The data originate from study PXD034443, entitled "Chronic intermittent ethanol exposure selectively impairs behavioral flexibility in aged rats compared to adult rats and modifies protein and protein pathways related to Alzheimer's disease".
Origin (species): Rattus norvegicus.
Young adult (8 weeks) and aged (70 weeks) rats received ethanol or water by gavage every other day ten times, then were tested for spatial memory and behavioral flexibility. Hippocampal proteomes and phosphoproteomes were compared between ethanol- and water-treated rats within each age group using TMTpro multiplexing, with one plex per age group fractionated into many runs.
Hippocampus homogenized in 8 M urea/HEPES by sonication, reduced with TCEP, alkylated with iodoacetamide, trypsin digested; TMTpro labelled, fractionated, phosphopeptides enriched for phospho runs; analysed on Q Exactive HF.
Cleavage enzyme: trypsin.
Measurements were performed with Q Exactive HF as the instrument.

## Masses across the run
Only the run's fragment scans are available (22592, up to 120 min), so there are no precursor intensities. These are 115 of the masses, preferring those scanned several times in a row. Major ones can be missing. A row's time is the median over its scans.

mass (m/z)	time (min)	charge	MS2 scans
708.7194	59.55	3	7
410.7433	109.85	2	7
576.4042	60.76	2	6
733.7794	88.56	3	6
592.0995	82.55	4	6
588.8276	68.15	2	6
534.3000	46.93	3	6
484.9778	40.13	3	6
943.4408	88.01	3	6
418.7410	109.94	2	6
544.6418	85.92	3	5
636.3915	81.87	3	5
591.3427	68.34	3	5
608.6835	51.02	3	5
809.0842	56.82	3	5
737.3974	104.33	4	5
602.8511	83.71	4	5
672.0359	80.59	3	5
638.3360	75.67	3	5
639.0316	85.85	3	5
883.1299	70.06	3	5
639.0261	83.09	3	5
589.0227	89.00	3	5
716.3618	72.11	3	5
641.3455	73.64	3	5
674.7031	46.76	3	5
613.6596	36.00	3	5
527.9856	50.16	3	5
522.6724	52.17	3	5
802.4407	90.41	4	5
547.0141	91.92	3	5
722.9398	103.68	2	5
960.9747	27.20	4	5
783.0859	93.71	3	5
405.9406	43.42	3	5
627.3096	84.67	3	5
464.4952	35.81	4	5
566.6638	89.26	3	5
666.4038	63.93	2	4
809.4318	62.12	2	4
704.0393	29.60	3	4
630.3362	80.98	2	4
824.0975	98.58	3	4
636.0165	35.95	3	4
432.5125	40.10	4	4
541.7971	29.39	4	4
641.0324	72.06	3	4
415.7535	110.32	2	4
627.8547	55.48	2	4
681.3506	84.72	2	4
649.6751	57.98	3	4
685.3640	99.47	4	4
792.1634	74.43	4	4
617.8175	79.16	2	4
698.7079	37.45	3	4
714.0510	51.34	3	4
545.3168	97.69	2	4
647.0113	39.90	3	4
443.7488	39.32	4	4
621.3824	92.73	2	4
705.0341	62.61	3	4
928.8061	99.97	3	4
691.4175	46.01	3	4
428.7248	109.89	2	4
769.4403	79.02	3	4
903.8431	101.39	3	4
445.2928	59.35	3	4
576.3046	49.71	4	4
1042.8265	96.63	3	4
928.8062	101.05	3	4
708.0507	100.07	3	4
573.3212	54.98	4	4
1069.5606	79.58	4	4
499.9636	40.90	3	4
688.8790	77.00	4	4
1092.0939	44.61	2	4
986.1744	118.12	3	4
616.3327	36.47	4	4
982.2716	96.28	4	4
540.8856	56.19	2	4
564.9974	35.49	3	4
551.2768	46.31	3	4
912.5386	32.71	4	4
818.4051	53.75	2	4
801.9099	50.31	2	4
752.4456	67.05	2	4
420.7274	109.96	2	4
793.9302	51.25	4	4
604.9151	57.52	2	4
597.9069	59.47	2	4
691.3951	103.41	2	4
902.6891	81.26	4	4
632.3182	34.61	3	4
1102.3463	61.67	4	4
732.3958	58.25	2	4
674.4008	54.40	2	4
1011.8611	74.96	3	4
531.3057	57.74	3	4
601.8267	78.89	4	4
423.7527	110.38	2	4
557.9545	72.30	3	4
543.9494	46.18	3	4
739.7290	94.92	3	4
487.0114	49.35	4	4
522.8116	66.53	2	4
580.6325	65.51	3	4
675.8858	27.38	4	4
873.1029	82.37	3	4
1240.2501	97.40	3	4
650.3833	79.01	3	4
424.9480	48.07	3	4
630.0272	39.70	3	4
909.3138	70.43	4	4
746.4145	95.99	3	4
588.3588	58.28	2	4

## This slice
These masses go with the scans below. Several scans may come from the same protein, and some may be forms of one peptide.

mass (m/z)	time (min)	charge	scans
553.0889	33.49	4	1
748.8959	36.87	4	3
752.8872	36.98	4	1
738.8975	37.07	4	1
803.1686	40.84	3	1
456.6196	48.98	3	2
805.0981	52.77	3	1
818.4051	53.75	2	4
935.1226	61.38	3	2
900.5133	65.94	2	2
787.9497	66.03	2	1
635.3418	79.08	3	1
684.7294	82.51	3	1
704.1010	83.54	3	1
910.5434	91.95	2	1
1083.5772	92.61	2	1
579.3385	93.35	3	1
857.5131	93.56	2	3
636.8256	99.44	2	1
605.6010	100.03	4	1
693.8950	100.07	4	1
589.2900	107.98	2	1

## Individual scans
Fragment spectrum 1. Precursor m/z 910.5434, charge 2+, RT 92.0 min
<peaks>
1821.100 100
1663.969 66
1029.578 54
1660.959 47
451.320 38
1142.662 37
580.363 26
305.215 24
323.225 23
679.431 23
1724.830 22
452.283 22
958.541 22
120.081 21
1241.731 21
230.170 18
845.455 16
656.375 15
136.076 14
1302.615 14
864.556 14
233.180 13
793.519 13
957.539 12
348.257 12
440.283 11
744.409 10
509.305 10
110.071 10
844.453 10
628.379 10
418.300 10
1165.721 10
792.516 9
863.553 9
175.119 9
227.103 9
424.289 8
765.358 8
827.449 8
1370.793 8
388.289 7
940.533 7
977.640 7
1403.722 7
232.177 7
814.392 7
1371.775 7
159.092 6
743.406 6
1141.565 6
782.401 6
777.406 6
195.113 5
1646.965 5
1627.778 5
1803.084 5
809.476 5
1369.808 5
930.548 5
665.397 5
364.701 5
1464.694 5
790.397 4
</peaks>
Shortlist:
- [TMTpro]-FGFSTLALVEK[TMTpro], 99%
Peaks accounted for:
<peaks>
1821.100 100 (n/a)
1663.969 66 (n/a)
1029.578 54 (n/a)
1660.959 47 (n/a)
451.320 38 (y1)
1142.662 37 (n/a)
580.363 26 (y2)
305.215 24 (intact tag)
323.225 23 (n/a)
679.431 23 (y3)
1724.830 22 (n/a)
452.283 22 (b1)
958.541 22 (n/a)
120.081 21 (imm. F)
1241.731 21 (n/a)
230.170 18 (n/a)
845.455 16 (n/a)
656.375 15 (b3)
136.076 14 (n/a)
1302.615 14 (n/a)
864.556 14 (n/a)
233.180 13 (n/a)
793.519 13 (n/a)
957.539 12 (b6)
348.257 12 (n/a)
440.283 11 (n/a)
744.409 10 (n/a)
509.305 10 (b2)
110.071 10 (n/a)
844.453 10 (b5)
628.379 10 (a3)
418.300 10 (n/a)
1165.721 10 (n/a)
792.516 9 (y4)
863.553 9 (y5)
175.119 9 (n/a)
227.103 9 (n/a)
424.289 8 (a1)
765.358 8 (n/a)
827.449 8 (n/a)
1370.793 8 (n/a)
388.289 7 (n/a)
940.533 7 (n/a)
977.640 7 (n/a)
1403.722 7 (n/a)
232.177 7 (n/a)
814.392 7 (n/a)
1371.775 7 (n/a)
159.092 6 (n/a)
743.406 6 (b4)
1141.565 6 (n/a)
782.401 6 (n/a)
777.406 6 (n/a)
195.113 5 (n/a)
1646.965 5 (n/a)
1627.778 5 (n/a)
1803.084 5 (n/a)
809.476 5 (n/a)
1369.808 5 (n/a)
930.548 5 (n/a)
665.397 5 (n/a)
364.701 5 (n/a)
1464.694 5 (n/a)
790.397 4 (n/a)
</peaks>

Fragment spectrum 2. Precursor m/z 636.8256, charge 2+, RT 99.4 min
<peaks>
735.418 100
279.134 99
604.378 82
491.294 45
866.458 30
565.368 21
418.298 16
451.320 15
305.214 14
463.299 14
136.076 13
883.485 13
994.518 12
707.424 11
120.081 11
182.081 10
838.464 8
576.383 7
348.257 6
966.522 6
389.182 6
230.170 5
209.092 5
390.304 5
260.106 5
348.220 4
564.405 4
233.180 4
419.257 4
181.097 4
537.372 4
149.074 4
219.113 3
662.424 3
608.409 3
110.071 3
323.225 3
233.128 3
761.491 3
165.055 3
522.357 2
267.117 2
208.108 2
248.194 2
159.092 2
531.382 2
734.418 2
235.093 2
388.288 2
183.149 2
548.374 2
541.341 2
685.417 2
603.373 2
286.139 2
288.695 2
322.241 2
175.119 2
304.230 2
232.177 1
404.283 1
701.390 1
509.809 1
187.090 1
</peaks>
Shortlist:
- [TMTpro]-WLMMQPY, 98%
Peaks accounted for:
<peaks>
735.418 100 (b3)
279.134 99 (y2)
604.378 82 (b2)
491.294 45 (b1)
866.458 30 (b4)
565.368 21 (n/a)
418.298 16 (n/a)
451.320 15 (n/a)
305.214 14 (intact tag)
463.299 14 (a1)
136.076 13 (imm. Y)
883.485 13 (n/a)
994.518 12 (b5)
707.424 11 (a3)
120.081 11 (n/a)
182.081 10 (y1)
838.464 8 (a4)
576.383 7 (a2)
348.257 6 (n/a)
966.522 6 (a5)
389.182 6 (y3-H2O)
230.170 5 (n/a)
209.092 5 (n/a)
390.304 5 (n/a)
260.106 5 (int(MQ))
348.220 4 (n/a)
564.405 4 (n/a)
233.180 4 (n/a)
419.257 4 (n/a)
181.097 4 (n/a)
537.372 4 (n/a)
149.074 4 (n/a)
219.113 3 (n/a)
662.424 3 (n/a)
608.409 3 (n/a)
110.071 3 (n/a)
323.225 3 (n/a)
233.128 3 (n/a)
761.491 3 (n/a)
165.055 3 (n/a)
522.357 2 (n/a)
267.117 2 (n/a)
208.108 2 (n/a)
248.194 2 (n/a)
159.092 2 (imm. W)
531.382 2 (n/a)
734.418 2 (n/a)
235.093 2 (n/a)
388.288 2 (n/a)
183.149 2 (n/a)
548.374 2 (n/a)
541.341 2 (n/a)
685.417 2 (n/a)
603.373 2 (n/a)
286.139 2 (n/a)
288.695 2 (n/a)
322.241 2 (n/a)
175.119 2 (n/a)
304.230 2 (n/a)
232.177 1 (n/a)
404.283 1 (n/a)
701.390 1 (n/a)
509.809 1 (n/a)
187.090 1 (n/a)
</peaks>

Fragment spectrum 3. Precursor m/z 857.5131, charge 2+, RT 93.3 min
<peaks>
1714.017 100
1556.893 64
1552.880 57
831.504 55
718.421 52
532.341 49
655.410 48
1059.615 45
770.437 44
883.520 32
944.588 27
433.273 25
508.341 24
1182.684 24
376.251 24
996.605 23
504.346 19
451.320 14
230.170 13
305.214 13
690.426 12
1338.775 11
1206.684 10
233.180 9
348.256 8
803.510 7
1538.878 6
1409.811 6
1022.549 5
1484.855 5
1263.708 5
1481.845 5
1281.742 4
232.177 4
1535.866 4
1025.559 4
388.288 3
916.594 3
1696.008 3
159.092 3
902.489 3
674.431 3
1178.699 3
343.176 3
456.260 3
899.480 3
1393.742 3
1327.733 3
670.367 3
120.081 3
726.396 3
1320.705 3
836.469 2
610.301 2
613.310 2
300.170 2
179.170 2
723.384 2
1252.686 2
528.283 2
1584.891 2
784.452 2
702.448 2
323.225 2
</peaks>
Shortlist:
- [TMTpro]-AGVWLIDFGK[TMTpro], 99%
Peaks accounted for:
<peaks>
1714.017 100 (parent)
1556.893 64 (n/a)
1552.880 57 (n/a)
831.504 55 (b5)
718.421 52 (b4)
532.341 49 (b3)
655.410 48 (y3)
1059.615 45 (b7)
770.437 44 (y4)
883.520 32 (y5)
944.588 27 (b6)
433.273 25 (b2)
508.341 24 (y2)
1182.684 24 (y7)
376.251 24 (b1)
996.605 23 (y6)
504.346 19 (a3)
451.320 14 (y1)
230.170 13 (n/a)
305.214 13 (intact tag)
690.426 12 (a4)
1338.775 11 (y9)
1206.684 10 (b8)
233.180 9 (n/a)
348.256 8 (a1)
803.510 7 (a5)
1538.878 6 (n/a)
1409.811 6 (n/a)
1022.549 5 (n/a)
1484.855 5 (n/a)
1263.708 5 (b9)
1481.845 5 (n/a)
1281.742 4 (y8)
232.177 4 (n/a)
1535.866 4 (n/a)
1025.559 4 (n/a)
388.288 3 (n/a)
916.594 3 (a6)
1696.008 3 (n/a)
159.092 3 (imm. W)
902.489 3 (n/a)
674.431 3 (n/a)
1178.699 3 (n/a)
343.176 3 (int(GVW))
456.260 3 (int(GVWL))
899.480 3 (n/a)
1393.742 3 (n/a)
1327.733 3 (n/a)
670.367 3 (n/a)
120.081 3 (imm. F)
726.396 3 (n/a)
1320.705 3 (n/a)
836.469 2 (n/a)
610.301 2 (n/a)
613.310 2 (n/a)
300.170 2 (int(WL))
179.170 2 (n/a)
723.384 2 (n/a)
1252.686 2 (n/a)
528.283 2 (int(WLID))
1584.891 2 (n/a)
784.452 2 (n/a)
702.448 2 (n/a)
323.225 2 (n/a)
</peaks>

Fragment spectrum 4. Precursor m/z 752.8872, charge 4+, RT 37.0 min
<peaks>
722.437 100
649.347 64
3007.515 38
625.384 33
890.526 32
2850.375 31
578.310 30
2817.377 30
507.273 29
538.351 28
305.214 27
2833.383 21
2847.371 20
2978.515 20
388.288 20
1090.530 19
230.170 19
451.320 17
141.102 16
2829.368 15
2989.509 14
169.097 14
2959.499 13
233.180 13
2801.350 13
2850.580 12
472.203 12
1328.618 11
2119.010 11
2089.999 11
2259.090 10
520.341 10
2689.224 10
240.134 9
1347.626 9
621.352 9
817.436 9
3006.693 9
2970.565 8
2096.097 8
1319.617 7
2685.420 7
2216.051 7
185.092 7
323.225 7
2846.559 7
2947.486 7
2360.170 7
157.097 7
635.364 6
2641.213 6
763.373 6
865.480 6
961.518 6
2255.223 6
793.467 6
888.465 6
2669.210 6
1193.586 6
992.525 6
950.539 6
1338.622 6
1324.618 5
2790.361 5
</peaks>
Shortlist:
- [TMTpro]-SDAAPAASDSK[TMTpro]PSSAEPAPSSK[TMTpro] with a calcium ion in place of two protons (+37.947 Da) (unlocalised), 90%
Peaks accounted for:
<peaks>
722.437 100 (y4)
649.347 64 (b4)
3007.515 38 (n/a)
625.384 33 (y3)
890.526 32 (y6)
2850.375 31 (n/a)
578.310 30 (b3)
2817.377 30 (n/a)
507.273 29 (b2)
538.351 28 (y2)
305.214 27 (intact tag)
2833.383 21 (n/a)
2847.371 20 (n/a)
2978.515 20 (n/a)
388.288 20 (n/a)
1090.530 19 (n/a)
230.170 19 (n/a)
451.320 17 (y1)
141.102 16 (n/a)
2829.368 15 (n/a)
2989.509 14 (n/a)
169.097 14 (n/a)
2959.499 13 (n/a)
233.180 13 (n/a)
2801.350 13 (n/a)
2850.580 12 (n/a)
472.203 12 (int(PSSAE))
1328.618 11 (n/a)
2119.010 11 (b16)
2089.999 11 (n/a)
2259.090 10 (n/a)
520.341 10 (y2-H2O)
2689.224 10 (n/a)
240.134 9 (int(AAP))
1347.626 9 (n/a)
621.352 9 (a4)
817.436 9 (b6)
3006.693 9 (n/a)
2970.565 8 (n/a)
2096.097 8 (n/a)
1319.617 7 (n/a)
2685.420 7 (n/a)
2216.051 7 (b17)
185.092 7 (n/a)
323.225 7 (n/a)
2846.559 7 (n/a)
2947.486 7 (n/a)
2360.170 7 (y18)
157.097 7 (n/a)
635.364 6 (n/a)
2641.213 6 (n/a)
763.373 6 (n/a)
865.480 6 (n/a)
961.518 6 (n/a)
2255.223 6 (n/a)
793.467 6 (y5)
888.465 6 (n/a)
2669.210 6 (n/a)
1193.586 6 (n/a)
992.525 6 (n/a)
950.539 6 (n/a)
1338.622 6 (n/a)
1324.618 5 (n/a)
2790.361 5 (n/a)
</peaks>

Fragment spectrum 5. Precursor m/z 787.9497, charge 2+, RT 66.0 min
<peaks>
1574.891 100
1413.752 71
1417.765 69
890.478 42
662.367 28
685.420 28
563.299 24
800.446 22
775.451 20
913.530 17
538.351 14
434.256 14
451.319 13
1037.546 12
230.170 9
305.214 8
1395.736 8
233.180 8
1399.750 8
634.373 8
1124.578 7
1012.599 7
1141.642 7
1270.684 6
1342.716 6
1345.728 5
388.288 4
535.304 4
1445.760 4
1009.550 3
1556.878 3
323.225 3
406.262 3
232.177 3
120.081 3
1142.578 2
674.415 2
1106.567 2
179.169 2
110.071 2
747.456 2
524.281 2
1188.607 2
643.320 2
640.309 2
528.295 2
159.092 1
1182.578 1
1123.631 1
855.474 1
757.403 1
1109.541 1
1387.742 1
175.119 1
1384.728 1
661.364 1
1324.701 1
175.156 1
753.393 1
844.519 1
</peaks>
Shortlist:
- [TMTpro]-EEVIDFSK[TMTpro], 99%
Peaks accounted for:
<peaks>
1574.891 100 (parent)
1413.752 71 (n/a)
1417.765 69 (n/a)
890.478 42 (b5)
662.367 28 (b3)
685.420 28 (y3)
563.299 24 (b2)
800.446 22 (y4)
775.451 20 (b4)
913.530 17 (y5)
538.351 14 (y2)
434.256 14 (b1)
451.319 13 (y1)
1037.546 12 (b6)
230.170 9 (n/a)
305.214 8 (intact tag)
1395.736 8 (n/a)
233.180 8 (n/a)
1399.750 8 (n/a)
634.373 8 (a3)
1124.578 7 (b7)
1012.599 7 (y6)
1141.642 7 (y7)
1270.684 6 (n/a)
1342.716 6 (n/a)
1345.728 5 (n/a)
388.288 4 (n/a)
535.304 4 (a2)
1445.760 4 (n/a)
1009.550 3 (a6)
1556.878 3 (n/a)
323.225 3 (n/a)
406.262 3 (a1)
232.177 3 (n/a)
120.081 3 (imm. F)
1142.578 2 (n/a)
674.415 2 (n/a)
1106.567 2 (b7-H2O)
179.169 2 (n/a)
110.071 2 (n/a)
747.456 2 (a4)
524.281 2 (n/a)
1188.607 2 (n/a)
643.320 2 (n/a)
640.309 2 (n/a)
528.295 2 (n/a)
159.092 1 (n/a)
1182.578 1 (n/a)
1123.631 1 (y7-H2O)
855.474 1 (n/a)
757.403 1 (n/a)
1109.541 1 (n/a)
1387.742 1 (n/a)
175.119 1 (n/a)
1384.728 1 (n/a)
661.364 1 (n/a)
1324.701 1 (n/a)
175.156 1 (n/a)
753.393 1 (n/a)
844.519 1 (n/a)
</peaks>

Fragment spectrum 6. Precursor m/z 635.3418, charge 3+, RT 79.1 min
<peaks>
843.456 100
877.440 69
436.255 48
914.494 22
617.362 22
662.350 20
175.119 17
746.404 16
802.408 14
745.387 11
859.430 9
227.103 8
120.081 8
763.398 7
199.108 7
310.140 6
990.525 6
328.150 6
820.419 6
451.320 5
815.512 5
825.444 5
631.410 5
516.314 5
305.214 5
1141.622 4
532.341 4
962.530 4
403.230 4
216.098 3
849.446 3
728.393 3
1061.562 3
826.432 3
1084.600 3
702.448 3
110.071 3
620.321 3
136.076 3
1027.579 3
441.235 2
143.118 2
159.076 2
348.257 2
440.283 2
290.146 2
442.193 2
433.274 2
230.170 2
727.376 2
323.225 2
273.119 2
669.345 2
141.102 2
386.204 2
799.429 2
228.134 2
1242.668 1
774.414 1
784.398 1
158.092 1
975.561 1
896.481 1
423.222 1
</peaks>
Shortlist:
- [TMTpro]-MPETGGLAPETLLDR, 99%
Peaks accounted for:
<peaks>
843.456 100 (y7)
877.440 69 (b6)
436.255 48 (b1)
914.494 22 (y8)
617.362 22 (y5)
662.350 20 (b3)
175.119 17 (y1)
746.404 16 (y6)
802.408 14 (b5-H2O)
745.387 11 (b4-H2O)
859.430 9 (b6-H2O)
227.103 8 (int(PE))
120.081 8 (n/a)
763.398 7 (b4)
199.108 7 (int(PE-CO))
310.140 6 (int(PET-H2O))
990.525 6 (b7)
328.150 6 (int(PET))
820.419 6 (b5)
451.320 5 (n/a)
815.512 5 (n/a)
825.444 5 (y7-H2O)
631.410 5 (n/a)
516.314 5 (y4)
305.214 5 (intact tag)
1141.622 4 (y11)
532.341 4 (n/a)
962.530 4 (a7)
403.230 4 (y3)
216.098 3 (int(TGG))
849.446 3 (a6)
728.393 3 (y6-H2O)
1061.562 3 (b8)
826.432 3 (y7-NH3)
1084.600 3 (y10)
702.448 3 (n/a)
110.071 3 (n/a)
620.321 3 (n/a)
136.076 3 (n/a)
1027.579 3 (y9)
441.235 2 (int(PETL))
143.118 2 (n/a)
159.076 2 (int(TG))
348.257 2 (n/a)
440.283 2 (n/a)
290.146 2 (y2)
442.193 2 (int(PETGG))
433.274 2 (n/a)
230.170 2 (n/a)
727.376 2 (n/a)
323.225 2 (n/a)
273.119 2 (y2-NH3)
669.345 2 (int(PETLLD))
141.102 2 (n/a)
386.204 2 (y3-NH3)
799.429 2 (n/a)
228.134 2 (int(GGL))
1242.668 1 (y12)
774.414 1 (n/a)
784.398 1 (n/a)
158.092 1 (y1-NH3)
975.561 1 (n/a)
896.481 1 (y8-H2O)
423.222 1 (n/a)
</peaks>

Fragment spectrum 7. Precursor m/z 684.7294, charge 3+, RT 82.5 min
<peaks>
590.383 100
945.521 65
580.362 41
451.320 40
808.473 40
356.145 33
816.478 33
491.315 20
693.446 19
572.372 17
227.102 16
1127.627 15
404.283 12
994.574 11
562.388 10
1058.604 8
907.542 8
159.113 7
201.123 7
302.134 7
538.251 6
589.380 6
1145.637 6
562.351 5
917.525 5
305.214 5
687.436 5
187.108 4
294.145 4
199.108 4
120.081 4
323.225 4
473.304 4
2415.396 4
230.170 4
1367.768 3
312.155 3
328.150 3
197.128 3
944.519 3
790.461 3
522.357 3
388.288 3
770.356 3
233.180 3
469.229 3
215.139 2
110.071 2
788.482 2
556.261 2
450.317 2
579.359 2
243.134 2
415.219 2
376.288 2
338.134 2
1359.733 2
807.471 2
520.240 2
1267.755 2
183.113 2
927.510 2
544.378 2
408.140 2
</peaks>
Shortlist:
- [TMTpro]-VSVPEEISVDLEK[TMTpro], 99%
Peaks accounted for:
<peaks>
590.383 100 (b3)
945.521 65 (b6)
580.362 41 (y2)
451.320 40 (y1)
808.473 40 (y4)
356.145 33 (int(PEE))
816.478 33 (b5)
491.315 20 (b2)
693.446 19 (y3)
572.372 17 (b3-H2O)
227.102 16 (int(PE))
1127.627 15 (b8-H2O)
404.283 12 (b1)
994.574 11 (y6)
562.388 10 (a3)
1058.604 8 (b7)
907.542 8 (y5)
159.113 7 (int(SV-CO))
201.123 7 (int(IS))
302.134 7 (int(SVD))
538.251 6 (n/a)
589.380 6 (n/a)
1145.637 6 (b8)
562.351 5 (y2-H2O)
917.525 5 (a6)
305.214 5 (intact tag)
687.436 5 (b4)
187.108 4 (int(SV))
294.145 4 (n/a)
199.108 4 (int(PE-CO))
120.081 4 (n/a)
323.225 4 (n/a)
473.304 4 (b2-H2O)
2415.396 4 (n/a)
230.170 4 (n/a)
1367.768 3 (n/a)
312.155 3 (n/a)
328.150 3 (n/a)
197.128 3 (int(VP))
944.519 3 (n/a)
790.461 3 (y4-H2O)
522.357 3 (n/a)
388.288 3 (n/a)
770.356 3 (n/a)
233.180 3 (n/a)
469.229 3 (int(PEEI))
215.139 2 (int(EI-CO))
110.071 2 (n/a)
788.482 2 (a5)
556.261 2 (int(PEEIS))
450.317 2 (n/a)
579.359 2 (n/a)
243.134 2 (int(EI))
415.219 2 (int(ISVD))
376.288 2 (a1)
338.134 2 (int(PEE-H2O))
1359.733 2 (b10)
807.471 2 (n/a)
520.240 2 (n/a)
1267.755 2 (n/a)
183.113 2 (int(IS-H2O))
927.510 2 (b6-H2O)
544.378 2 (n/a)
408.140 2 (n/a)
</peaks>

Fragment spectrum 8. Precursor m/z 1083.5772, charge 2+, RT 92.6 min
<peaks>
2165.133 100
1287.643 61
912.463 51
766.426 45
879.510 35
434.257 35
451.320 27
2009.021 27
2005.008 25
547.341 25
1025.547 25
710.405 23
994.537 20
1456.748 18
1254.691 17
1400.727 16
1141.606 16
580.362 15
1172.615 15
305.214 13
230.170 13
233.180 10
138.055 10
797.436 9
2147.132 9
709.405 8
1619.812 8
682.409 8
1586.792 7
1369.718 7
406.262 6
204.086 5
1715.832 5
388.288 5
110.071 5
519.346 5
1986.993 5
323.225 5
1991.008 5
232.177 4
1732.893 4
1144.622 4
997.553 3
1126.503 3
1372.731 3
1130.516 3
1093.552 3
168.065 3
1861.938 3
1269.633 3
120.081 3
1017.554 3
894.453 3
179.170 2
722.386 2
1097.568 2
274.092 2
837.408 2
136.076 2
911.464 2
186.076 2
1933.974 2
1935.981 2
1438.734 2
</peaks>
Shortlist:
- [TMTpro]-ELYSDLFDIGEEK[TMTpro], 99%
Peaks accounted for:
<peaks>
2165.133 100 (n/a)
1287.643 61 (b8)
912.463 51 (b5)
766.426 45 (y4)
879.510 35 (y5)
434.257 35 (b1)
451.320 27 (y1)
2009.021 27 (n/a)
2005.008 25 (n/a)
547.341 25 (b2)
1025.547 25 (b6)
710.405 23 (b3)
994.537 20 (y6)
1456.748 18 (y10)
1254.691 17 (y8)
1400.727 16 (b9)
1141.606 16 (y7)
580.362 15 (y2)
1172.615 15 (b7)
305.214 13 (intact tag)
230.170 13 (n/a)
233.180 10 (n/a)
138.055 10 (n/a)
797.436 9 (b4)
2147.132 9 (n/a)
709.405 8 (y3)
1619.812 8 (y11)
682.409 8 (a3)
1586.792 7 (b11)
1369.718 7 (y9)
406.262 6 (a1)
204.086 5 (n/a)
1715.832 5 (b12)
388.288 5 (n/a)
110.071 5 (n/a)
519.346 5 (a2)
1986.993 5 (n/a)
323.225 5 (n/a)
1991.008 5 (n/a)
232.177 4 (n/a)
1732.893 4 (y12)
1144.622 4 (a7)
997.553 3 (a6)
1126.503 3 (n/a)
1372.731 3 (a9)
1130.516 3 (n/a)
1093.552 3 (n/a)
168.065 3 (n/a)
1861.938 3 (n/a)
1269.633 3 (b8-H2O)
120.081 3 (imm. F)
1017.554 3 (n/a)
894.453 3 (b5-H2O)
179.170 2 (n/a)
722.386 2 (n/a)
1097.568 2 (n/a)
274.092 2 (n/a)
837.408 2 (n/a)
136.076 2 (imm. Y)
911.464 2 (n/a)
186.076 2 (n/a)
1933.974 2 (n/a)
1935.981 2 (n/a)
1438.734 2 (y10-H2O)
</peaks>

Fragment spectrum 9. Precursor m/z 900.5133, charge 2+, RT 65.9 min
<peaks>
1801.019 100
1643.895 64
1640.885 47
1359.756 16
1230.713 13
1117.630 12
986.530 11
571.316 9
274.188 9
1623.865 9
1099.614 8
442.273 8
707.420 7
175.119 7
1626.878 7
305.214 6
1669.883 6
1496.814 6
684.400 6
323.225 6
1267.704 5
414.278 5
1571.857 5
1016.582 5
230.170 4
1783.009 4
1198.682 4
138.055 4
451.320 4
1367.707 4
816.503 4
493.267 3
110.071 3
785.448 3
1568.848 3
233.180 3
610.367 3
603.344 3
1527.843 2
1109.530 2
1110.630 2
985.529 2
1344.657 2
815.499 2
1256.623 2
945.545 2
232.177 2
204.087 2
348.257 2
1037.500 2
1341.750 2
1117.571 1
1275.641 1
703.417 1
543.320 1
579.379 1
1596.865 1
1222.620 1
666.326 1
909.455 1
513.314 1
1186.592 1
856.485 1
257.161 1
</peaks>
Shortlist:
- [TMTpro]-HEITAEIVSLEVR, 99%
Peaks accounted for:
<peaks>
1801.019 100 (n/a)
1643.895 64 (n/a)
1640.885 47 (n/a)
1359.756 16 (n/a)
1230.713 13 (n/a)
1117.630 12 (n/a)
986.530 11 (n/a)
571.316 9 (b2)
274.188 9 (y2)
1623.865 9 (n/a)
1099.614 8 (n/a)
442.273 8 (b1)
707.420 7 (n/a)
175.119 7 (y1)
1626.878 7 (n/a)
305.214 6 (intact tag)
1669.883 6 (n/a)
1496.814 6 (n/a)
684.400 6 (b3)
323.225 6 (n/a)
1267.704 5 (n/a)
414.278 5 (a1)
1571.857 5 (n/a)
1016.582 5 (n/a)
230.170 4 (n/a)
1783.009 4 (n/a)
1198.682 4 (n/a)
138.055 4 (n/a)
451.320 4 (n/a)
1367.707 4 (n/a)
816.503 4 (n/a)
493.267 3 (b6^2)
110.071 3 (imm. H)
785.448 3 (b4)
1568.848 3 (n/a)
233.180 3 (n/a)
610.367 3 (n/a)
603.344 3 (y5)
1527.843 2 (n/a)
1109.530 2 (n/a)
1110.630 2 (n/a)
985.529 2 (b6)
1344.657 2 (n/a)
815.499 2 (y7)
1256.623 2 (n/a)
945.545 2 (n/a)
232.177 2 (n/a)
204.087 2 (n/a)
348.257 2 (n/a)
1037.500 2 (n/a)
1341.750 2 (n/a)
1117.571 1 (n/a)
1275.641 1 (n/a)
703.417 1 (n/a)
543.320 1 (a2)
579.379 1 (n/a)
1596.865 1 (n/a)
1222.620 1 (n/a)
666.326 1 (n/a)
909.455 1 (n/a)
513.314 1 (n/a)
1186.592 1 (n/a)
856.485 1 (b5)
257.161 1 (y2-NH3)
</peaks>

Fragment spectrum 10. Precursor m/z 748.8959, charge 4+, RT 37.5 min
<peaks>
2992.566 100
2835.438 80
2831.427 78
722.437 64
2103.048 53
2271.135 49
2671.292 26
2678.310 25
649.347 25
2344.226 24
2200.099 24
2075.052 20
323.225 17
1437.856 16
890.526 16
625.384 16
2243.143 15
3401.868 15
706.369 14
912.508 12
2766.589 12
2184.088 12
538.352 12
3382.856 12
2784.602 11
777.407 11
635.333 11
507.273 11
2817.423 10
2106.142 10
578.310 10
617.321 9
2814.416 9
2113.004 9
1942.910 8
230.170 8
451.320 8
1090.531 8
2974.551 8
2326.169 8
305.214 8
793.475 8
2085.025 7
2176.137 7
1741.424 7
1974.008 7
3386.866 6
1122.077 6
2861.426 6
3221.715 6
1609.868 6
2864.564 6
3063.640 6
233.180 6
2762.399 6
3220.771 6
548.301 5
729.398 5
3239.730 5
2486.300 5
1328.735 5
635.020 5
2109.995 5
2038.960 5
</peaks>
Shortlist: unassigned

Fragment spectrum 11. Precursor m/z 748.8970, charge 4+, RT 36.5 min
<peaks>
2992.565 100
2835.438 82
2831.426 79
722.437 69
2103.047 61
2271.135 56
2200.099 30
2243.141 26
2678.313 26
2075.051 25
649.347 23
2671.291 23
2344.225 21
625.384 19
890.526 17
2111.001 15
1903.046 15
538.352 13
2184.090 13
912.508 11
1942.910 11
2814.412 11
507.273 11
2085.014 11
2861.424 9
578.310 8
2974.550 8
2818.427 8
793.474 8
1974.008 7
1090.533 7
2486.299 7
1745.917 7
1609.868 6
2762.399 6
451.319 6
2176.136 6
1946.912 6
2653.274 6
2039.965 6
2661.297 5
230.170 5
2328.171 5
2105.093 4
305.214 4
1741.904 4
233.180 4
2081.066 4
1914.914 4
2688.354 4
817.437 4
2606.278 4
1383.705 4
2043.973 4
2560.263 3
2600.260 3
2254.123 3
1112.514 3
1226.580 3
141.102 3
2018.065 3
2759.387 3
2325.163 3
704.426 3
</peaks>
Shortlist: unidentified

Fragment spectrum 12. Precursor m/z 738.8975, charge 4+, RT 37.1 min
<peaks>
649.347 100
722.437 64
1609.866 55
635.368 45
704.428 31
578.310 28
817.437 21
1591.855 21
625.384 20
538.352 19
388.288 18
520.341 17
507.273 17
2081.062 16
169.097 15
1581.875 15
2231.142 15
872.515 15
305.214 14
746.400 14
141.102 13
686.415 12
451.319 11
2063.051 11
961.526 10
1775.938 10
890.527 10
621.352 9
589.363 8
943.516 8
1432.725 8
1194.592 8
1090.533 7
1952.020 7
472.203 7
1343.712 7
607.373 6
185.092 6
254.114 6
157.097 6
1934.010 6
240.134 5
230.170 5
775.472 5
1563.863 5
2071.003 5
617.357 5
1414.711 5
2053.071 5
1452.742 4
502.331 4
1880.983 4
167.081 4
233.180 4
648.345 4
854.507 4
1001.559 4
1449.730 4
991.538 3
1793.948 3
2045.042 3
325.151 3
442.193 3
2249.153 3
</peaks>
Shortlist: no peptide assigned

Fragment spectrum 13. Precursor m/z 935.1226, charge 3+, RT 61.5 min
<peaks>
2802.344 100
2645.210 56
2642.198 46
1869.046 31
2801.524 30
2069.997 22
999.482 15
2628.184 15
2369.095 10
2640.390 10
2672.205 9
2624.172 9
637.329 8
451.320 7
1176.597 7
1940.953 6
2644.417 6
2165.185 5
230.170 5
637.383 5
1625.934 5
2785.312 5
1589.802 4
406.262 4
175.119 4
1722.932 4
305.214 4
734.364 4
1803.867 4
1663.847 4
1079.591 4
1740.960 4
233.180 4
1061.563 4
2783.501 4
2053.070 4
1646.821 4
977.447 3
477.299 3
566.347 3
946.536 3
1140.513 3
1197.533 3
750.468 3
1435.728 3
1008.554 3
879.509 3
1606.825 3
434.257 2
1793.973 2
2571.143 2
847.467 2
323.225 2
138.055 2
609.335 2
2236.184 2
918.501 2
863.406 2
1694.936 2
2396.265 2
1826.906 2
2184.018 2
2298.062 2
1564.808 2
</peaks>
Shortlist:
- [TMTpro]-EANDENYGPGPSLRPPNVAC[Carbamidomethyl]WR, 90%
Peaks accounted for:
<peaks>
2802.344 100 (n/a)
2645.210 56 (n/a)
2642.198 46 (n/a)
1869.046 31 (n/a)
2801.524 30 (n/a)
2069.997 22 (y18)
999.482 15 (y8)
2628.184 15 (n/a)
2369.095 10 (n/a)
2640.390 10 (n/a)
2672.205 9 (n/a)
2624.172 9 (n/a)
637.329 8 (n/a)
451.320 7 (n/a)
1176.597 7 (n/a)
1940.953 6 (y17)
2644.417 6 (n/a)
2165.185 5 (n/a)
230.170 5 (n/a)
637.383 5 (n/a)
1625.934 5 (n/a)
2785.312 5 (n/a)
1589.802 4 (y14-NH3)
406.262 4 (a1)
175.119 4 (y1)
1722.932 4 (n/a)
305.214 4 (intact tag)
734.364 4 (b4)
1803.867 4 (n/a)
1663.847 4 (y15)
1079.591 4 (n/a)
1740.960 4 (n/a)
233.180 4 (n/a)
1061.563 4 (n/a)
2783.501 4 (n/a)
2053.070 4 (n/a)
1646.821 4 (y15-NH3)
977.447 3 (b6)
477.299 3 (a2)
566.347 3 (n/a)
946.536 3 (n/a)
1140.513 3 (b7)
1197.533 3 (b8)
750.468 3 (n/a)
1435.728 3 (y12-NH3)
1008.554 3 (n/a)
879.509 3 (n/a)
1606.825 3 (y14)
434.257 2 (b1)
1793.973 2 (n/a)
2571.143 2 (n/a)
847.467 2 (n/a)
323.225 2 (n/a)
138.055 2 (n/a)
609.335 2 (n/a)
2236.184 2 (n/a)
918.501 2 (n/a)
863.406 2 (b5)
1694.936 2 (n/a)
2396.265 2 (n/a)
1826.906 2 (y16)
2184.018 2 (n/a)
2298.062 2 (n/a)
1564.808 2 (n/a)
</peaks>
Likely also present: [TMTpro]-TAC[Carbamidomethyl]PLVDDNK[TMTpro]AEEIADK[TMTpro] (3+, m/z 934.51): 451.320 y1 | 566.347 y2 | 637.329 b3 | 637.383 y3 | 750.468 y4 | 847.467 b5 | 879.509 y5 | 946.536 b6 | 1008.554 y6 | 1061.563 b7 | 1079.591 y7 | 1625.934 y9 | 1722.932 b10 | 1740.960 y10 | 1793.973 b11 | 2165.185 y14 | 2236.184 b15 | 2396.265 y16

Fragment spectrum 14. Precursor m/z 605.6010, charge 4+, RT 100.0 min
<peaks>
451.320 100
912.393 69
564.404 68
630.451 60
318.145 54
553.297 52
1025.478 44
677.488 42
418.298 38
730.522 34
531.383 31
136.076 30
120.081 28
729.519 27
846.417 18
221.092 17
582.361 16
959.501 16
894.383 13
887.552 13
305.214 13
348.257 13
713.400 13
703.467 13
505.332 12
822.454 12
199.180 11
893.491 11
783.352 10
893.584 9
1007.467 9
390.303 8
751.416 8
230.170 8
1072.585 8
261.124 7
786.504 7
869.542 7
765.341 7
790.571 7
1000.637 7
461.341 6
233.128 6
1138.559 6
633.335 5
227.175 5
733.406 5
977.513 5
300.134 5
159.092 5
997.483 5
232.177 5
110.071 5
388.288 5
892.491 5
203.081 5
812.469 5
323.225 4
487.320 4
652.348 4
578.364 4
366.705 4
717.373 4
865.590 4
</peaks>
Shortlist:
- [TMTpro]-TVVVTTILESPYVMMK[TMTpro], 90%
Peaks accounted for:
<peaks>
451.320 100 (y1)
912.393 69 (n/a)
564.404 68 (n/a)
630.451 60 (n/a)
318.145 54 (n/a)
553.297 52 (n/a)
1025.478 44 (n/a)
677.488 42 (n/a)
418.298 38 (n/a)
730.522 34 (n/a)
531.383 31 (n/a)
136.076 30 (imm. Y)
120.081 28 (n/a)
729.519 27 (n/a)
846.417 18 (n/a)
221.092 17 (n/a)
582.361 16 (y2)
959.501 16 (n/a)
894.383 13 (n/a)
887.552 13 (b6-H2O)
305.214 13 (intact tag)
348.257 13 (n/a)
713.400 13 (y3)
703.467 13 (b4)
505.332 12 (b2)
822.454 12 (n/a)
199.180 11 (n/a)
893.491 11 (n/a)
783.352 10 (n/a)
893.584 9 (n/a)
1007.467 9 (n/a)
390.303 8 (n/a)
751.416 8 (n/a)
230.170 8 (n/a)
1072.585 8 (y6)
261.124 7 (n/a)
786.504 7 (b5-H2O)
869.542 7 (n/a)
765.341 7 (n/a)
790.571 7 (n/a)
1000.637 7 (b7-H2O)
461.341 6 (n/a)
233.128 6 (n/a)
1138.559 6 (n/a)
633.335 5 (n/a)
227.175 5 (n/a)
733.406 5 (n/a)
977.513 5 (n/a)
300.134 5 (n/a)
159.092 5 (n/a)
997.483 5 (n/a)
232.177 5 (n/a)
110.071 5 (n/a)
388.288 5 (n/a)
892.491 5 (n/a)
203.081 5 (n/a)
812.469 5 (y4)
323.225 4 (n/a)
487.320 4 (b2-H2O)
652.348 4 (n/a)
578.364 4 (n/a)
366.705 4 (n/a)
717.373 4 (n/a)
865.590 4 (n/a)
</peaks>

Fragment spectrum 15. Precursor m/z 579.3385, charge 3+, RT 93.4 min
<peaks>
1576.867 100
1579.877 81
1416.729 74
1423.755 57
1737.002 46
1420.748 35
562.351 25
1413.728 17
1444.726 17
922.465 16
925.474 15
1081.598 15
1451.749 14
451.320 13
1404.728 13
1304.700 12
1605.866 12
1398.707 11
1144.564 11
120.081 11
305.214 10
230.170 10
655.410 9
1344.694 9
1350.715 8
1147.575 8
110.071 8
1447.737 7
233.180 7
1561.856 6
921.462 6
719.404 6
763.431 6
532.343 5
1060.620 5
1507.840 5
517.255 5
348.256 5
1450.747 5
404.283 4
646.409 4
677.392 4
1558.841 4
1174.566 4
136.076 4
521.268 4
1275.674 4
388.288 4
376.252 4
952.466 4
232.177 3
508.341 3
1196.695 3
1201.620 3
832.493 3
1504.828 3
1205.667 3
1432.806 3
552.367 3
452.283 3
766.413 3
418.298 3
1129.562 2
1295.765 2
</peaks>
Shortlist:
- [TMTpro]-AGVWLIDFGK[TMTpro] and a sodium ion in place of a proton (+21.982 Da), position not fixed by the fragments, 35%
Peaks accounted for:
<peaks>
1576.867 100 (n/a)
1579.877 81 (n/a)
1416.729 74 (n/a)
1423.755 57 (n/a)
1737.002 46 (n/a)
1420.748 35 (n/a)
562.351 25 (n/a)
1413.728 17 (n/a)
1444.726 17 (n/a)
922.465 16 (n/a)
925.474 15 (n/a)
1081.598 15 (b7)
1451.749 14 (n/a)
451.320 13 (y1)
1404.728 13 (n/a)
1304.700 12 (n/a)
1605.866 12 (n/a)
1398.707 11 (n/a)
1144.564 11 (n/a)
120.081 11 (imm. F)
305.214 10 (intact tag)
230.170 10 (n/a)
655.410 9 (y3)
1344.694 9 (n/a)
1350.715 8 (n/a)
1147.575 8 (n/a)
110.071 8 (n/a)
1447.737 7 (n/a)
233.180 7 (n/a)
1561.856 6 (n/a)
921.462 6 (n/a)
719.404 6 (n/a)
763.431 6 (n/a)
532.343 5 (b3)
1060.620 5 (n/a)
1507.840 5 (n/a)
517.255 5 (n/a)
348.256 5 (a1)
1450.747 5 (n/a)
404.283 4 (n/a)
646.409 4 (n/a)
677.392 4 (n/a)
1558.841 4 (n/a)
1174.566 4 (n/a)
136.076 4 (n/a)
521.268 4 (n/a)
1275.674 4 (n/a)
388.288 4 (n/a)
376.252 4 (b1)
952.466 4 (n/a)
232.177 3 (n/a)
508.341 3 (y2)
1196.695 3 (n/a)
1201.620 3 (n/a)
832.493 3 (n/a)
1504.828 3 (n/a)
1205.667 3 (n/a)
1432.806 3 (n/a)
552.367 3 (n/a)
452.283 3 (n/a)
766.413 3 (n/a)
418.298 3 (n/a)
1129.562 2 (n/a)
1295.765 2 (n/a)
</peaks>

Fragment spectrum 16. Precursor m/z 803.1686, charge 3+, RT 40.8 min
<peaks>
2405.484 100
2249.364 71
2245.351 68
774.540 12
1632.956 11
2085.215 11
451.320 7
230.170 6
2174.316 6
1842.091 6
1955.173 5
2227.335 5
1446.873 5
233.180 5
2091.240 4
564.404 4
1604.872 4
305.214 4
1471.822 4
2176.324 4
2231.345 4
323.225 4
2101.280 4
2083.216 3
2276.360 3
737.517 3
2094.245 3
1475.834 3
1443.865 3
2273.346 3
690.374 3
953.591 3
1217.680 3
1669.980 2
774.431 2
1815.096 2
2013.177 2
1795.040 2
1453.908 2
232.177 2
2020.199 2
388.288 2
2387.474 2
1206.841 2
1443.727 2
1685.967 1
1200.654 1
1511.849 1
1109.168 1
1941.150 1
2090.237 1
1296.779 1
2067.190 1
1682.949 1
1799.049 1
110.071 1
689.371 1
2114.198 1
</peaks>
Shortlist:
- [TMTpro]-K[TMTpro]SESC[Carbamidomethyl]K[TMTpro]PILK[TMTpro] picked at isotope +1, 85%
Peaks accounted for:
<peaks>
2405.484 100 (n/a)
2249.364 71 (n/a)
2245.351 68 (n/a)
774.540 12 (y4)
1632.956 11 (b6)
2085.215 11 (n/a)
451.320 7 (y1)
230.170 6 (n/a)
2174.316 6 (n/a)
1842.091 6 (n/a)
1955.173 5 (n/a)
2227.335 5 (n/a)
1446.873 5 (n/a)
233.180 5 (n/a)
2091.240 4 (n/a)
564.404 4 (y2)
1604.872 4 (n/a)
305.214 4 (intact tag)
1471.822 4 (n/a)
2176.324 4 (n/a)
2231.345 4 (n/a)
323.225 4 (n/a)
2101.280 4 (n/a)
2083.216 3 (n/a)
2276.360 3 (n/a)
737.517 3 (b1)
2094.245 3 (n/a)
1475.834 3 (n/a)
1443.865 3 (n/a)
2273.346 3 (n/a)
690.374 3 (n/a)
953.591 3 (b3)
1217.680 3 (n/a)
1669.980 2 (y9)
774.431 2 (n/a)
1815.096 2 (n/a)
2013.177 2 (n/a)
1795.040 2 (n/a)
1453.908 2 (y7)
232.177 2 (n/a)
2020.199 2 (n/a)
388.288 2 (n/a)
2387.474 2 (n/a)
1206.841 2 (y5)
1443.727 2 (n/a)
1685.967 1 (n/a)
1200.654 1 (b5)
1511.849 1 (n/a)
1109.168 1 (n/a)
1941.150 1 (n/a)
2090.237 1 (n/a)
1296.779 1 (n/a)
2067.190 1 (n/a)
1682.949 1 (n/a)
1799.049 1 (n/a)
110.071 1 (n/a)
689.371 1 (n/a)
2114.198 1 (n/a)
</peaks>

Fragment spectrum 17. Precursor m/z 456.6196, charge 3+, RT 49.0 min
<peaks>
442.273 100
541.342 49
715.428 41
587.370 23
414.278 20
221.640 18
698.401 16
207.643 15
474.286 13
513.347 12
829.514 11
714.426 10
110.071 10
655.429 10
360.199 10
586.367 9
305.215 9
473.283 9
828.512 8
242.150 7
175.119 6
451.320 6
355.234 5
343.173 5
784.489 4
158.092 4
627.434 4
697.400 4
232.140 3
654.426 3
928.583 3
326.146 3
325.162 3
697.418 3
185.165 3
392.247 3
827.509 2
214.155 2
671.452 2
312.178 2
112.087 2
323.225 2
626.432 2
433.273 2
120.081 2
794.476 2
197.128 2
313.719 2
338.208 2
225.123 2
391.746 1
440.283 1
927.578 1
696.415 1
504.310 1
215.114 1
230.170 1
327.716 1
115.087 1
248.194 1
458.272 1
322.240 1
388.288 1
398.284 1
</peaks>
Shortlist:
- [TMTpro]-HVIQLLQGR, 99%
Peaks accounted for:
<peaks>
442.273 100 (b1)
541.342 49 (b2)
715.428 41 (n/a)
587.370 23 (n/a)
414.278 20 (a1)
221.640 18 (b1^2)
698.401 16 (n/a)
207.643 15 (n/a)
474.286 13 (n/a)
513.347 12 (a2)
829.514 11 (n/a)
714.426 10 (y6)
110.071 10 (imm. H)
655.429 10 (n/a)
360.199 10 (y3)
586.367 9 (y5)
305.215 9 (intact tag)
473.283 9 (y4)
828.512 8 (n/a)
242.150 7 (int(IQ))
175.119 6 (y1)
451.320 6 (n/a)
355.234 5 (int(IQL))
343.173 5 (y3-NH3)
784.489 4 (n/a)
158.092 4 (y1-NH3)
627.434 4 (n/a)
697.400 4 (y6-NH3)
232.140 3 (y2)
654.426 3 (b3)
928.583 3 (n/a)
326.146 3 (n/a)
325.162 3 (n/a)
697.418 3 (n/a)
185.165 3 (n/a)
392.247 3 (n/a)
827.509 2 (y7)
214.155 2 (int(IQ-CO))
671.452 2 (n/a)
312.178 2 (n/a)
112.087 2 (imm. R-NH3)
323.225 2 (n/a)
626.432 2 (a3)
433.273 2 (n/a)
120.081 2 (n/a)
794.476 2 (n/a)
197.128 2 (n/a)
313.719 2 (n/a)
338.208 2 (n/a)
225.123 2 (n/a)
391.746 1 (b4^2)
440.283 1 (n/a)
927.578 1 (n/a)
696.415 1 (n/a)
504.310 1 (n/a)
215.114 1 (y2-NH3)
230.170 1 (n/a)
327.716 1 (b3^2)
115.087 1 (n/a)
248.194 1 (n/a)
458.272 1 (n/a)
322.240 1 (n/a)
388.288 1 (n/a)
398.284 1 (n/a)
</peaks>

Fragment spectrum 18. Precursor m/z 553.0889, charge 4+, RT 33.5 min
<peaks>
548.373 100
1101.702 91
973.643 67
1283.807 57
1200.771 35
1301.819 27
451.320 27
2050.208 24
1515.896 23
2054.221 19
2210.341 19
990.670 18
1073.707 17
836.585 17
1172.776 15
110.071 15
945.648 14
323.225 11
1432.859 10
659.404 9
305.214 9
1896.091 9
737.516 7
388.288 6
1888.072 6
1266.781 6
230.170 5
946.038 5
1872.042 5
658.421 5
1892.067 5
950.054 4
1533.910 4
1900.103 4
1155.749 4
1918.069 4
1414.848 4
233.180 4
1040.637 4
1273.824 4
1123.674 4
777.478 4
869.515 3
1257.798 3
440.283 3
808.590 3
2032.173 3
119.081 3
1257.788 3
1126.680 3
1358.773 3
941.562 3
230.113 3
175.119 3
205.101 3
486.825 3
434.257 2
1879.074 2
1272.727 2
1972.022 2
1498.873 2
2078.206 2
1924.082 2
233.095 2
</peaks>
Shortlist:
- [TMTpro]-K[TMTpro]VHQVTMTQPK[TMTpro], 99%
Peaks accounted for:
<peaks>
548.373 100 (y2)
1101.702 91 (b4)
973.643 67 (b3)
1283.807 57 (b6-H2O)
1200.771 35 (b5)
1301.819 27 (b6)
451.320 27 (y1)
2050.208 24 (n/a)
1515.896 23 (b8-H2O)
2054.221 19 (n/a)
2210.341 19 (n/a)
990.670 18 (n/a)
1073.707 17 (a4)
836.585 17 (b2)
1172.776 15 (a5)
110.071 15 (imm. H)
945.648 14 (a3)
323.225 11 (n/a)
1432.859 10 (b7)
659.404 9 (y3-NH3)
305.214 9 (intact tag)
1896.091 9 (n/a)
737.516 7 (b1)
388.288 6 (n/a)
1888.072 6 (n/a)
1266.781 6 (n/a)
230.170 5 (n/a)
946.038 5 (n/a)
1872.042 5 (n/a)
658.421 5 (y3-H2O)
1892.067 5 (n/a)
950.054 4 (n/a)
1533.910 4 (b8)
1900.103 4 (n/a)
1155.749 4 (n/a)
1918.069 4 (n/a)
1414.848 4 (b7-H2O)
233.180 4 (n/a)
1040.637 4 (n/a)
1273.824 4 (a6)
1123.674 4 (n/a)
777.478 4 (y4)
869.515 3 (n/a)
1257.798 3 (n/a)
440.283 3 (n/a)
808.590 3 (a2)
2032.173 3 (n/a)
119.081 3 (n/a)
1257.788 3 (n/a)
1126.680 3 (n/a)
1358.773 3 (n/a)
941.562 3 (n/a)
230.113 3 (int(TQ))
175.119 3 (n/a)
205.101 3 (int(TM-CO))
486.825 3 (n/a)
434.257 2 (n/a)
1879.074 2 (n/a)
1272.727 2 (n/a)
1972.022 2 (n/a)
1498.873 2 (n/a)
2078.206 2 (n/a)
1924.082 2 (n/a)
233.095 2 (int(TM))
</peaks>

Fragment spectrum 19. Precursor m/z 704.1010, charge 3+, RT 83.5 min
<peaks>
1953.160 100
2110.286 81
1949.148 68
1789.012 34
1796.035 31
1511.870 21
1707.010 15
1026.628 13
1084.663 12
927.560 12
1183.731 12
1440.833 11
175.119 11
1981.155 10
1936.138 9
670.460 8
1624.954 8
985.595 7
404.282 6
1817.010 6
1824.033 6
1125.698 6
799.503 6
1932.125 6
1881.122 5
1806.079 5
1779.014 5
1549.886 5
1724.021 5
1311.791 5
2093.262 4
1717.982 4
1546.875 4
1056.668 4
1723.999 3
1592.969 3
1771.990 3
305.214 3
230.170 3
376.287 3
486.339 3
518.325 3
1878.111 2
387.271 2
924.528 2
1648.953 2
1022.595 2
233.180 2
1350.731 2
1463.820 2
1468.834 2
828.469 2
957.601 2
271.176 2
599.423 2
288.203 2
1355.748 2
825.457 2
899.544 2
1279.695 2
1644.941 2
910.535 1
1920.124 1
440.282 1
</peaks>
Shortlist: none found

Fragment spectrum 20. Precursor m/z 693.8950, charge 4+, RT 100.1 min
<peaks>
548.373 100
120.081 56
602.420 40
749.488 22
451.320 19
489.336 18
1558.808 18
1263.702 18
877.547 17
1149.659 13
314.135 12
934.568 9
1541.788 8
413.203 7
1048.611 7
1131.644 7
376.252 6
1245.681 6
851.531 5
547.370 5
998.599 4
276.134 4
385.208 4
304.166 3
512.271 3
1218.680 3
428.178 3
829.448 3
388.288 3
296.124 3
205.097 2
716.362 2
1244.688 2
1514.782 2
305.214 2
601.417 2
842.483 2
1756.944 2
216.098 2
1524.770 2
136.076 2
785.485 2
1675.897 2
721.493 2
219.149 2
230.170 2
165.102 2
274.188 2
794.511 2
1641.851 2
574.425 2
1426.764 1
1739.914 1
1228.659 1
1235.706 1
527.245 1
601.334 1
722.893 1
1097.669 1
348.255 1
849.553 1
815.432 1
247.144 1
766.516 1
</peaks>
Shortlist:
- [TMTpro]-AIIFQGNTNPTDVVFGVFPK[TMTpro], 99%
Peaks accounted for:
<peaks>
548.373 100 (y2)
120.081 56 (imm. F)
602.420 40 (b3)
749.488 22 (b4)
451.320 19 (y1)
489.336 18 (b2)
1558.808 18 (b12-H2O)
1263.702 18 (b9)
877.547 17 (b5)
1149.659 13 (b8)
314.135 12 (int(PTD))
934.568 9 (b6)
1541.788 8 (n/a)
413.203 7 (int(PTDV))
1048.611 7 (b7)
1131.644 7 (b8-H2O)
376.252 6 (b1)
1245.681 6 (b9-H2O)
851.531 5 (y5)
547.370 5 (n/a)
998.599 4 (y6)
276.134 4 (int(FQ))
385.208 4 (n/a)
304.166 3 (int(VFG))
512.271 3 (int(PTDVV))
1218.680 3 (n/a)
428.178 3 (int(NPTD))
829.448 3 (n/a)
388.288 3 (n/a)
296.124 3 (int(PTD-H2O))
205.097 2 (int(FG))
716.362 2 (n/a)
1244.688 2 (n/a)
1514.782 2 (n/a)
305.214 2 (intact tag)
601.417 2 (n/a)
842.483 2 (n/a)
1756.944 2 (b14-H2O)
216.098 2 (int(NT))
1524.770 2 (n/a)
136.076 2 (n/a)
785.485 2 (n/a)
1675.897 2 (b13)
721.493 2 (a4)
219.149 2 (int(VF-CO))
230.170 2 (n/a)
165.102 2 (n/a)
274.188 2 (n/a)
794.511 2 (y4)
1641.851 2 (n/a)
574.425 2 (a3)
1426.764 1 (n/a)
1739.914 1 (n/a)
1228.659 1 (n/a)
1235.706 1 (a9)
527.245 1 (n/a)
601.334 1 (n/a)
722.893 1 (n/a)
1097.669 1 (y7)
348.255 1 (a1)
849.553 1 (a5)
815.432 1 (n/a)
247.144 1 (int(VF))
766.516 1 (n/a)
</peaks>

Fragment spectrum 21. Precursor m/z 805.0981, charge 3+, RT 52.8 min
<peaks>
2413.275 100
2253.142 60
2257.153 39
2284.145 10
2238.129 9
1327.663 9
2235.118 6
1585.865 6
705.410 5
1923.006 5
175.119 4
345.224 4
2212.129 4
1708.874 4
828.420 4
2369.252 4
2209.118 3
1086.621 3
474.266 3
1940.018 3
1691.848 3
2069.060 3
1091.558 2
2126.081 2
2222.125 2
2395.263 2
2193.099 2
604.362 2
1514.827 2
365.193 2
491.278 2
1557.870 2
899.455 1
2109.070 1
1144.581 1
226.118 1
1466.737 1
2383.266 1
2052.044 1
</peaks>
Shortlist:
- [TMTpro]-GELTPQRPSPFAPQEEGLR, 99%
Peaks accounted for:
<peaks>
2413.275 100 (parent)
2253.142 60 (n/a)
2257.153 39 (n/a)
2284.145 10 (n/a)
2238.129 9 (n/a)
1327.663 9 (y12)
2235.118 6 (n/a)
1585.865 6 (b12)
705.410 5 (b4)
1923.006 5 (y17)
175.119 4 (y1)
345.224 4 (y3)
2212.129 4 (n/a)
1708.874 4 (y15)
828.420 4 (y7)
2369.252 4 (n/a)
2209.118 3 (n/a)
1086.621 3 (b7)
474.266 3 (y4)
1940.018 3 (b15)
1691.848 3 (y15-NH3)
2069.060 3 (b16)
1091.558 2 (n/a)
2126.081 2 (b17)
2222.125 2 (b18-NH3)
2395.263 2 (n/a)
2193.099 2 (n/a)
604.362 2 (b3)
1514.827 2 (b11)
365.193 2 (n/a)
491.278 2 (b2)
1557.870 2 (a12)
899.455 1 (y8)
2109.070 1 (b17-NH3)
1144.581 1 (n/a)
226.118 1 (n/a)
1466.737 1 (y13-NH3)
2383.266 1 (n/a)
2052.044 1 (y18)
</peaks>

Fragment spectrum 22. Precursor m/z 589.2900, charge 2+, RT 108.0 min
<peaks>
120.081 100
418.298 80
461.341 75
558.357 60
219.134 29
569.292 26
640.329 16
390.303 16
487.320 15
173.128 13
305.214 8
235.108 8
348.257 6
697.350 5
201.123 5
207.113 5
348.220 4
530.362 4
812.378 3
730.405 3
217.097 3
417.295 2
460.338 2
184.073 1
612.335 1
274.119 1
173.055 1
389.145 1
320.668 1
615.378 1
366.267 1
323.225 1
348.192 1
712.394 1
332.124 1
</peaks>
Shortlist:
- [TMTpro]-IC[Trioxidation]AGDFSL, 90%
Peaks accounted for:
<peaks>
120.081 100 (imm. F)
418.298 80 (b1)
461.341 75 (n/a)
558.357 60 (n/a)
219.134 29 (y2)
569.292 26 (b2)
640.329 16 (b3)
390.303 16 (a1)
487.320 15 (n/a)
173.128 13 (n/a)
305.214 8 (intact tag)
235.108 8 (int(FS))
348.257 6 (n/a)
697.350 5 (b4)
201.123 5 (y2-H2O)
207.113 5 (int(FS-CO))
348.220 4 (n/a)
530.362 4 (n/a)
812.378 3 (b5)
730.405 3 (n/a)
217.097 3 (int(FS-H2O))
417.295 2 (n/a)
460.338 2 (n/a)
184.073 1 (n/a)
612.335 1 (a3)
274.119 1 (n/a)
173.055 1 (int(GD))
389.145 1 (n/a)
320.668 1 (n/a)
615.378 1 (n/a)
366.267 1 (n/a)
323.225 1 (n/a)
348.192 1 (y3-H2O)
712.394 1 (n/a)
332.124 1 (n/a)
</peaks>

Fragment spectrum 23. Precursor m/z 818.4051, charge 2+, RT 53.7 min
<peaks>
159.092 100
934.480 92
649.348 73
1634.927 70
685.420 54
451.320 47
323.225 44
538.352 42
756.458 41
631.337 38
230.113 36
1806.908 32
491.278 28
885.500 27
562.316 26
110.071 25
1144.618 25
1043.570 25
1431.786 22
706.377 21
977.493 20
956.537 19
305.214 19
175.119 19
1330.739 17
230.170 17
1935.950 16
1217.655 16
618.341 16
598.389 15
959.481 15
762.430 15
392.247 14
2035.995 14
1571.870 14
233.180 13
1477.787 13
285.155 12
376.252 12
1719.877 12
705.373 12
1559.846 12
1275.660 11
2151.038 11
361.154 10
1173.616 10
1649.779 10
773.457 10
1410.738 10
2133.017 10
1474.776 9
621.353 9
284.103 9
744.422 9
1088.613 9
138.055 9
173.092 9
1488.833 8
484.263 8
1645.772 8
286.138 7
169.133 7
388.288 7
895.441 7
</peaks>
Shortlist:
- TAGMMTSAEAFSK[TMTpro], 99%
Peaks accounted for:
<peaks>
159.092 100 (n/a)
934.480 92 (n/a)
649.348 73 (n/a)
1634.927 70 (n/a)
685.420 54 (y3)
451.320 47 (y1)
323.225 44 (n/a)
538.352 42 (y2)
756.458 41 (y4)
631.337 38 (n/a)
230.113 36 (b3)
1806.908 32 (n/a)
491.278 28 (n/a)
885.500 27 (y5)
562.316 26 (n/a)
110.071 25 (n/a)
1144.618 25 (y8)
1043.570 25 (y7)
1431.786 22 (n/a)
706.377 21 (n/a)
977.493 20 (n/a)
956.537 19 (y6)
305.214 19 (intact tag)
175.119 19 (n/a)
1330.739 17 (n/a)
230.170 17 (n/a)
1935.950 16 (n/a)
1217.655 16 (n/a)
618.341 16 (n/a)
598.389 15 (n/a)
959.481 15 (n/a)
762.430 15 (n/a)
392.247 14 (n/a)
2035.995 14 (n/a)
1571.870 14 (n/a)
233.180 13 (n/a)
1477.787 13 (n/a)
285.155 12 (n/a)
376.252 12 (n/a)
1719.877 12 (n/a)
705.373 12 (n/a)
1559.846 12 (n/a)
1275.660 11 (y9)
2151.038 11 (n/a)
361.154 10 (b4)
1173.616 10 (n/a)
1649.779 10 (n/a)
773.457 10 (n/a)
1410.738 10 (n/a)
2133.017 10 (n/a)
1474.776 9 (n/a)
621.353 9 (n/a)
284.103 9 (n/a)
744.422 9 (n/a)
1088.613 9 (n/a)
138.055 9 (n/a)
173.092 9 (b2)
1488.833 8 (n/a)
484.263 8 (n/a)
1645.772 8 (n/a)
286.138 7 (n/a)
169.133 7 (n/a)
388.288 7 (n/a)
895.441 7 (n/a)
</peaks>

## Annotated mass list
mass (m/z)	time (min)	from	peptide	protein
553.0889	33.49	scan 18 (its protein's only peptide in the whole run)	[TMTpro]-K[TMTpro]VHQVTMTQPK[TMTpro]	Clip3 (rests on one peptide)
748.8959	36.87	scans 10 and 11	not assigned	-
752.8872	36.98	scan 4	[TMTpro]-SDAAPAASDSK[TMTpro]PSSAEPAPSSK[TMTpro] and a calcium ion in place of two protons (+37.947 Da), position not fixed by the fragments	Basp1
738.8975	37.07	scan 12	not assigned	-
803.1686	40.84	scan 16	[TMTpro]-K[TMTpro]SESC[Carbamidomethyl]K[TMTpro]PILK[TMTpro] picked at isotope +1	Stxbp5l
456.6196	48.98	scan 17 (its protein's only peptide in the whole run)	[TMTpro]-HVIQLLQGR	Gpc5 (rests on one peptide)
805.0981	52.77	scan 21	[TMTpro]-GELTPQRPSPFAPQEEGLR	RCG54042, isoform CRA_b (A6JB88)
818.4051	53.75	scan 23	TAGMMTSAEAFSK[TMTpro]	Stxbp5l
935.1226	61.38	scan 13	[TMTpro]-EANDENYGPGPSLRPPNVAC[Carbamidomethyl]WR	Prrc2c
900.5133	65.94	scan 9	[TMTpro]-HEITAEIVSLEVR	Stxbp5l
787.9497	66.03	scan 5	[TMTpro]-EEVIDFSK[TMTpro]	Gria2 (or a close relative)
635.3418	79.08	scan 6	[TMTpro]-MPETGGLAPETLLDR	RCG54042, isoform CRA_b (A6JB88)
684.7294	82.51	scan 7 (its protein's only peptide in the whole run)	[TMTpro]-VSVPEEISVDLEK[TMTpro]	Arhgef12 (rests on one peptide)
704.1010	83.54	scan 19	not assigned	-
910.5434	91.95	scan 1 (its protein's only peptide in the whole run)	[TMTpro]-FGFSTLALVEK[TMTpro]	Mapkap1 (rests on one peptide)
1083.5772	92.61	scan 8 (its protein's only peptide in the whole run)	[TMTpro]-ELYSDLFDIGEEK[TMTpro]	Pde10a (rests on one peptide)
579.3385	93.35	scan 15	[TMTpro]-AGVWLIDFGK[TMTpro] and a sodium ion in place of a proton (+21.982 Da), position not fixed by the fragments (only a guess)	Itpka, if the peptide is right
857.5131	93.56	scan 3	[TMTpro]-AGVWLIDFGK[TMTpro]	Itpka
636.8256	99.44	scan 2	[TMTpro]-WLMMQPY	Prrc2c
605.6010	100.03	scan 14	[TMTpro]-TVVVTTILESPYVMMK[TMTpro]	Gria2
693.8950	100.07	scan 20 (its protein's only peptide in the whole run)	[TMTpro]-AIIFQGNTNPTDVVFGVFPK[TMTpro]	Nrp1 (rests on one peptide)
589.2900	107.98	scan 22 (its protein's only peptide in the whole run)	[TMTpro]-IC[Trioxidation]AGDFSL	Slc27a1 (rests on one peptide)

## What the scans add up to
- Scans 2 and 13: 2 peptides of Proline-rich coiled-coil 2C (Prrc2c, A0ABK0LXS5). These scans cover residues 158-179 and 729-735 of its 2864 residues.
- Scans 5 and 14: 2 peptides of Glutamate receptor 2 (Gria2, P19491). These scans cover residues 415-430 and 507-514 of its 883 residues. 1 of the peptides could also come from a close relative.
- Scans 6 and 21: 2 peptides of RCG54042, isoform CRA_b (rCG_54042, A6JB88). These scans cover residues 154-168 and 563-581 of its 642 residues.
- Scans 9, 16 and 23: 3 peptides of Syntaxin binding protein 5L (Stxbp5l, D3ZU84). These scans cover residues 300-309, 545-557 and 1156-1168 of its 1185 residues.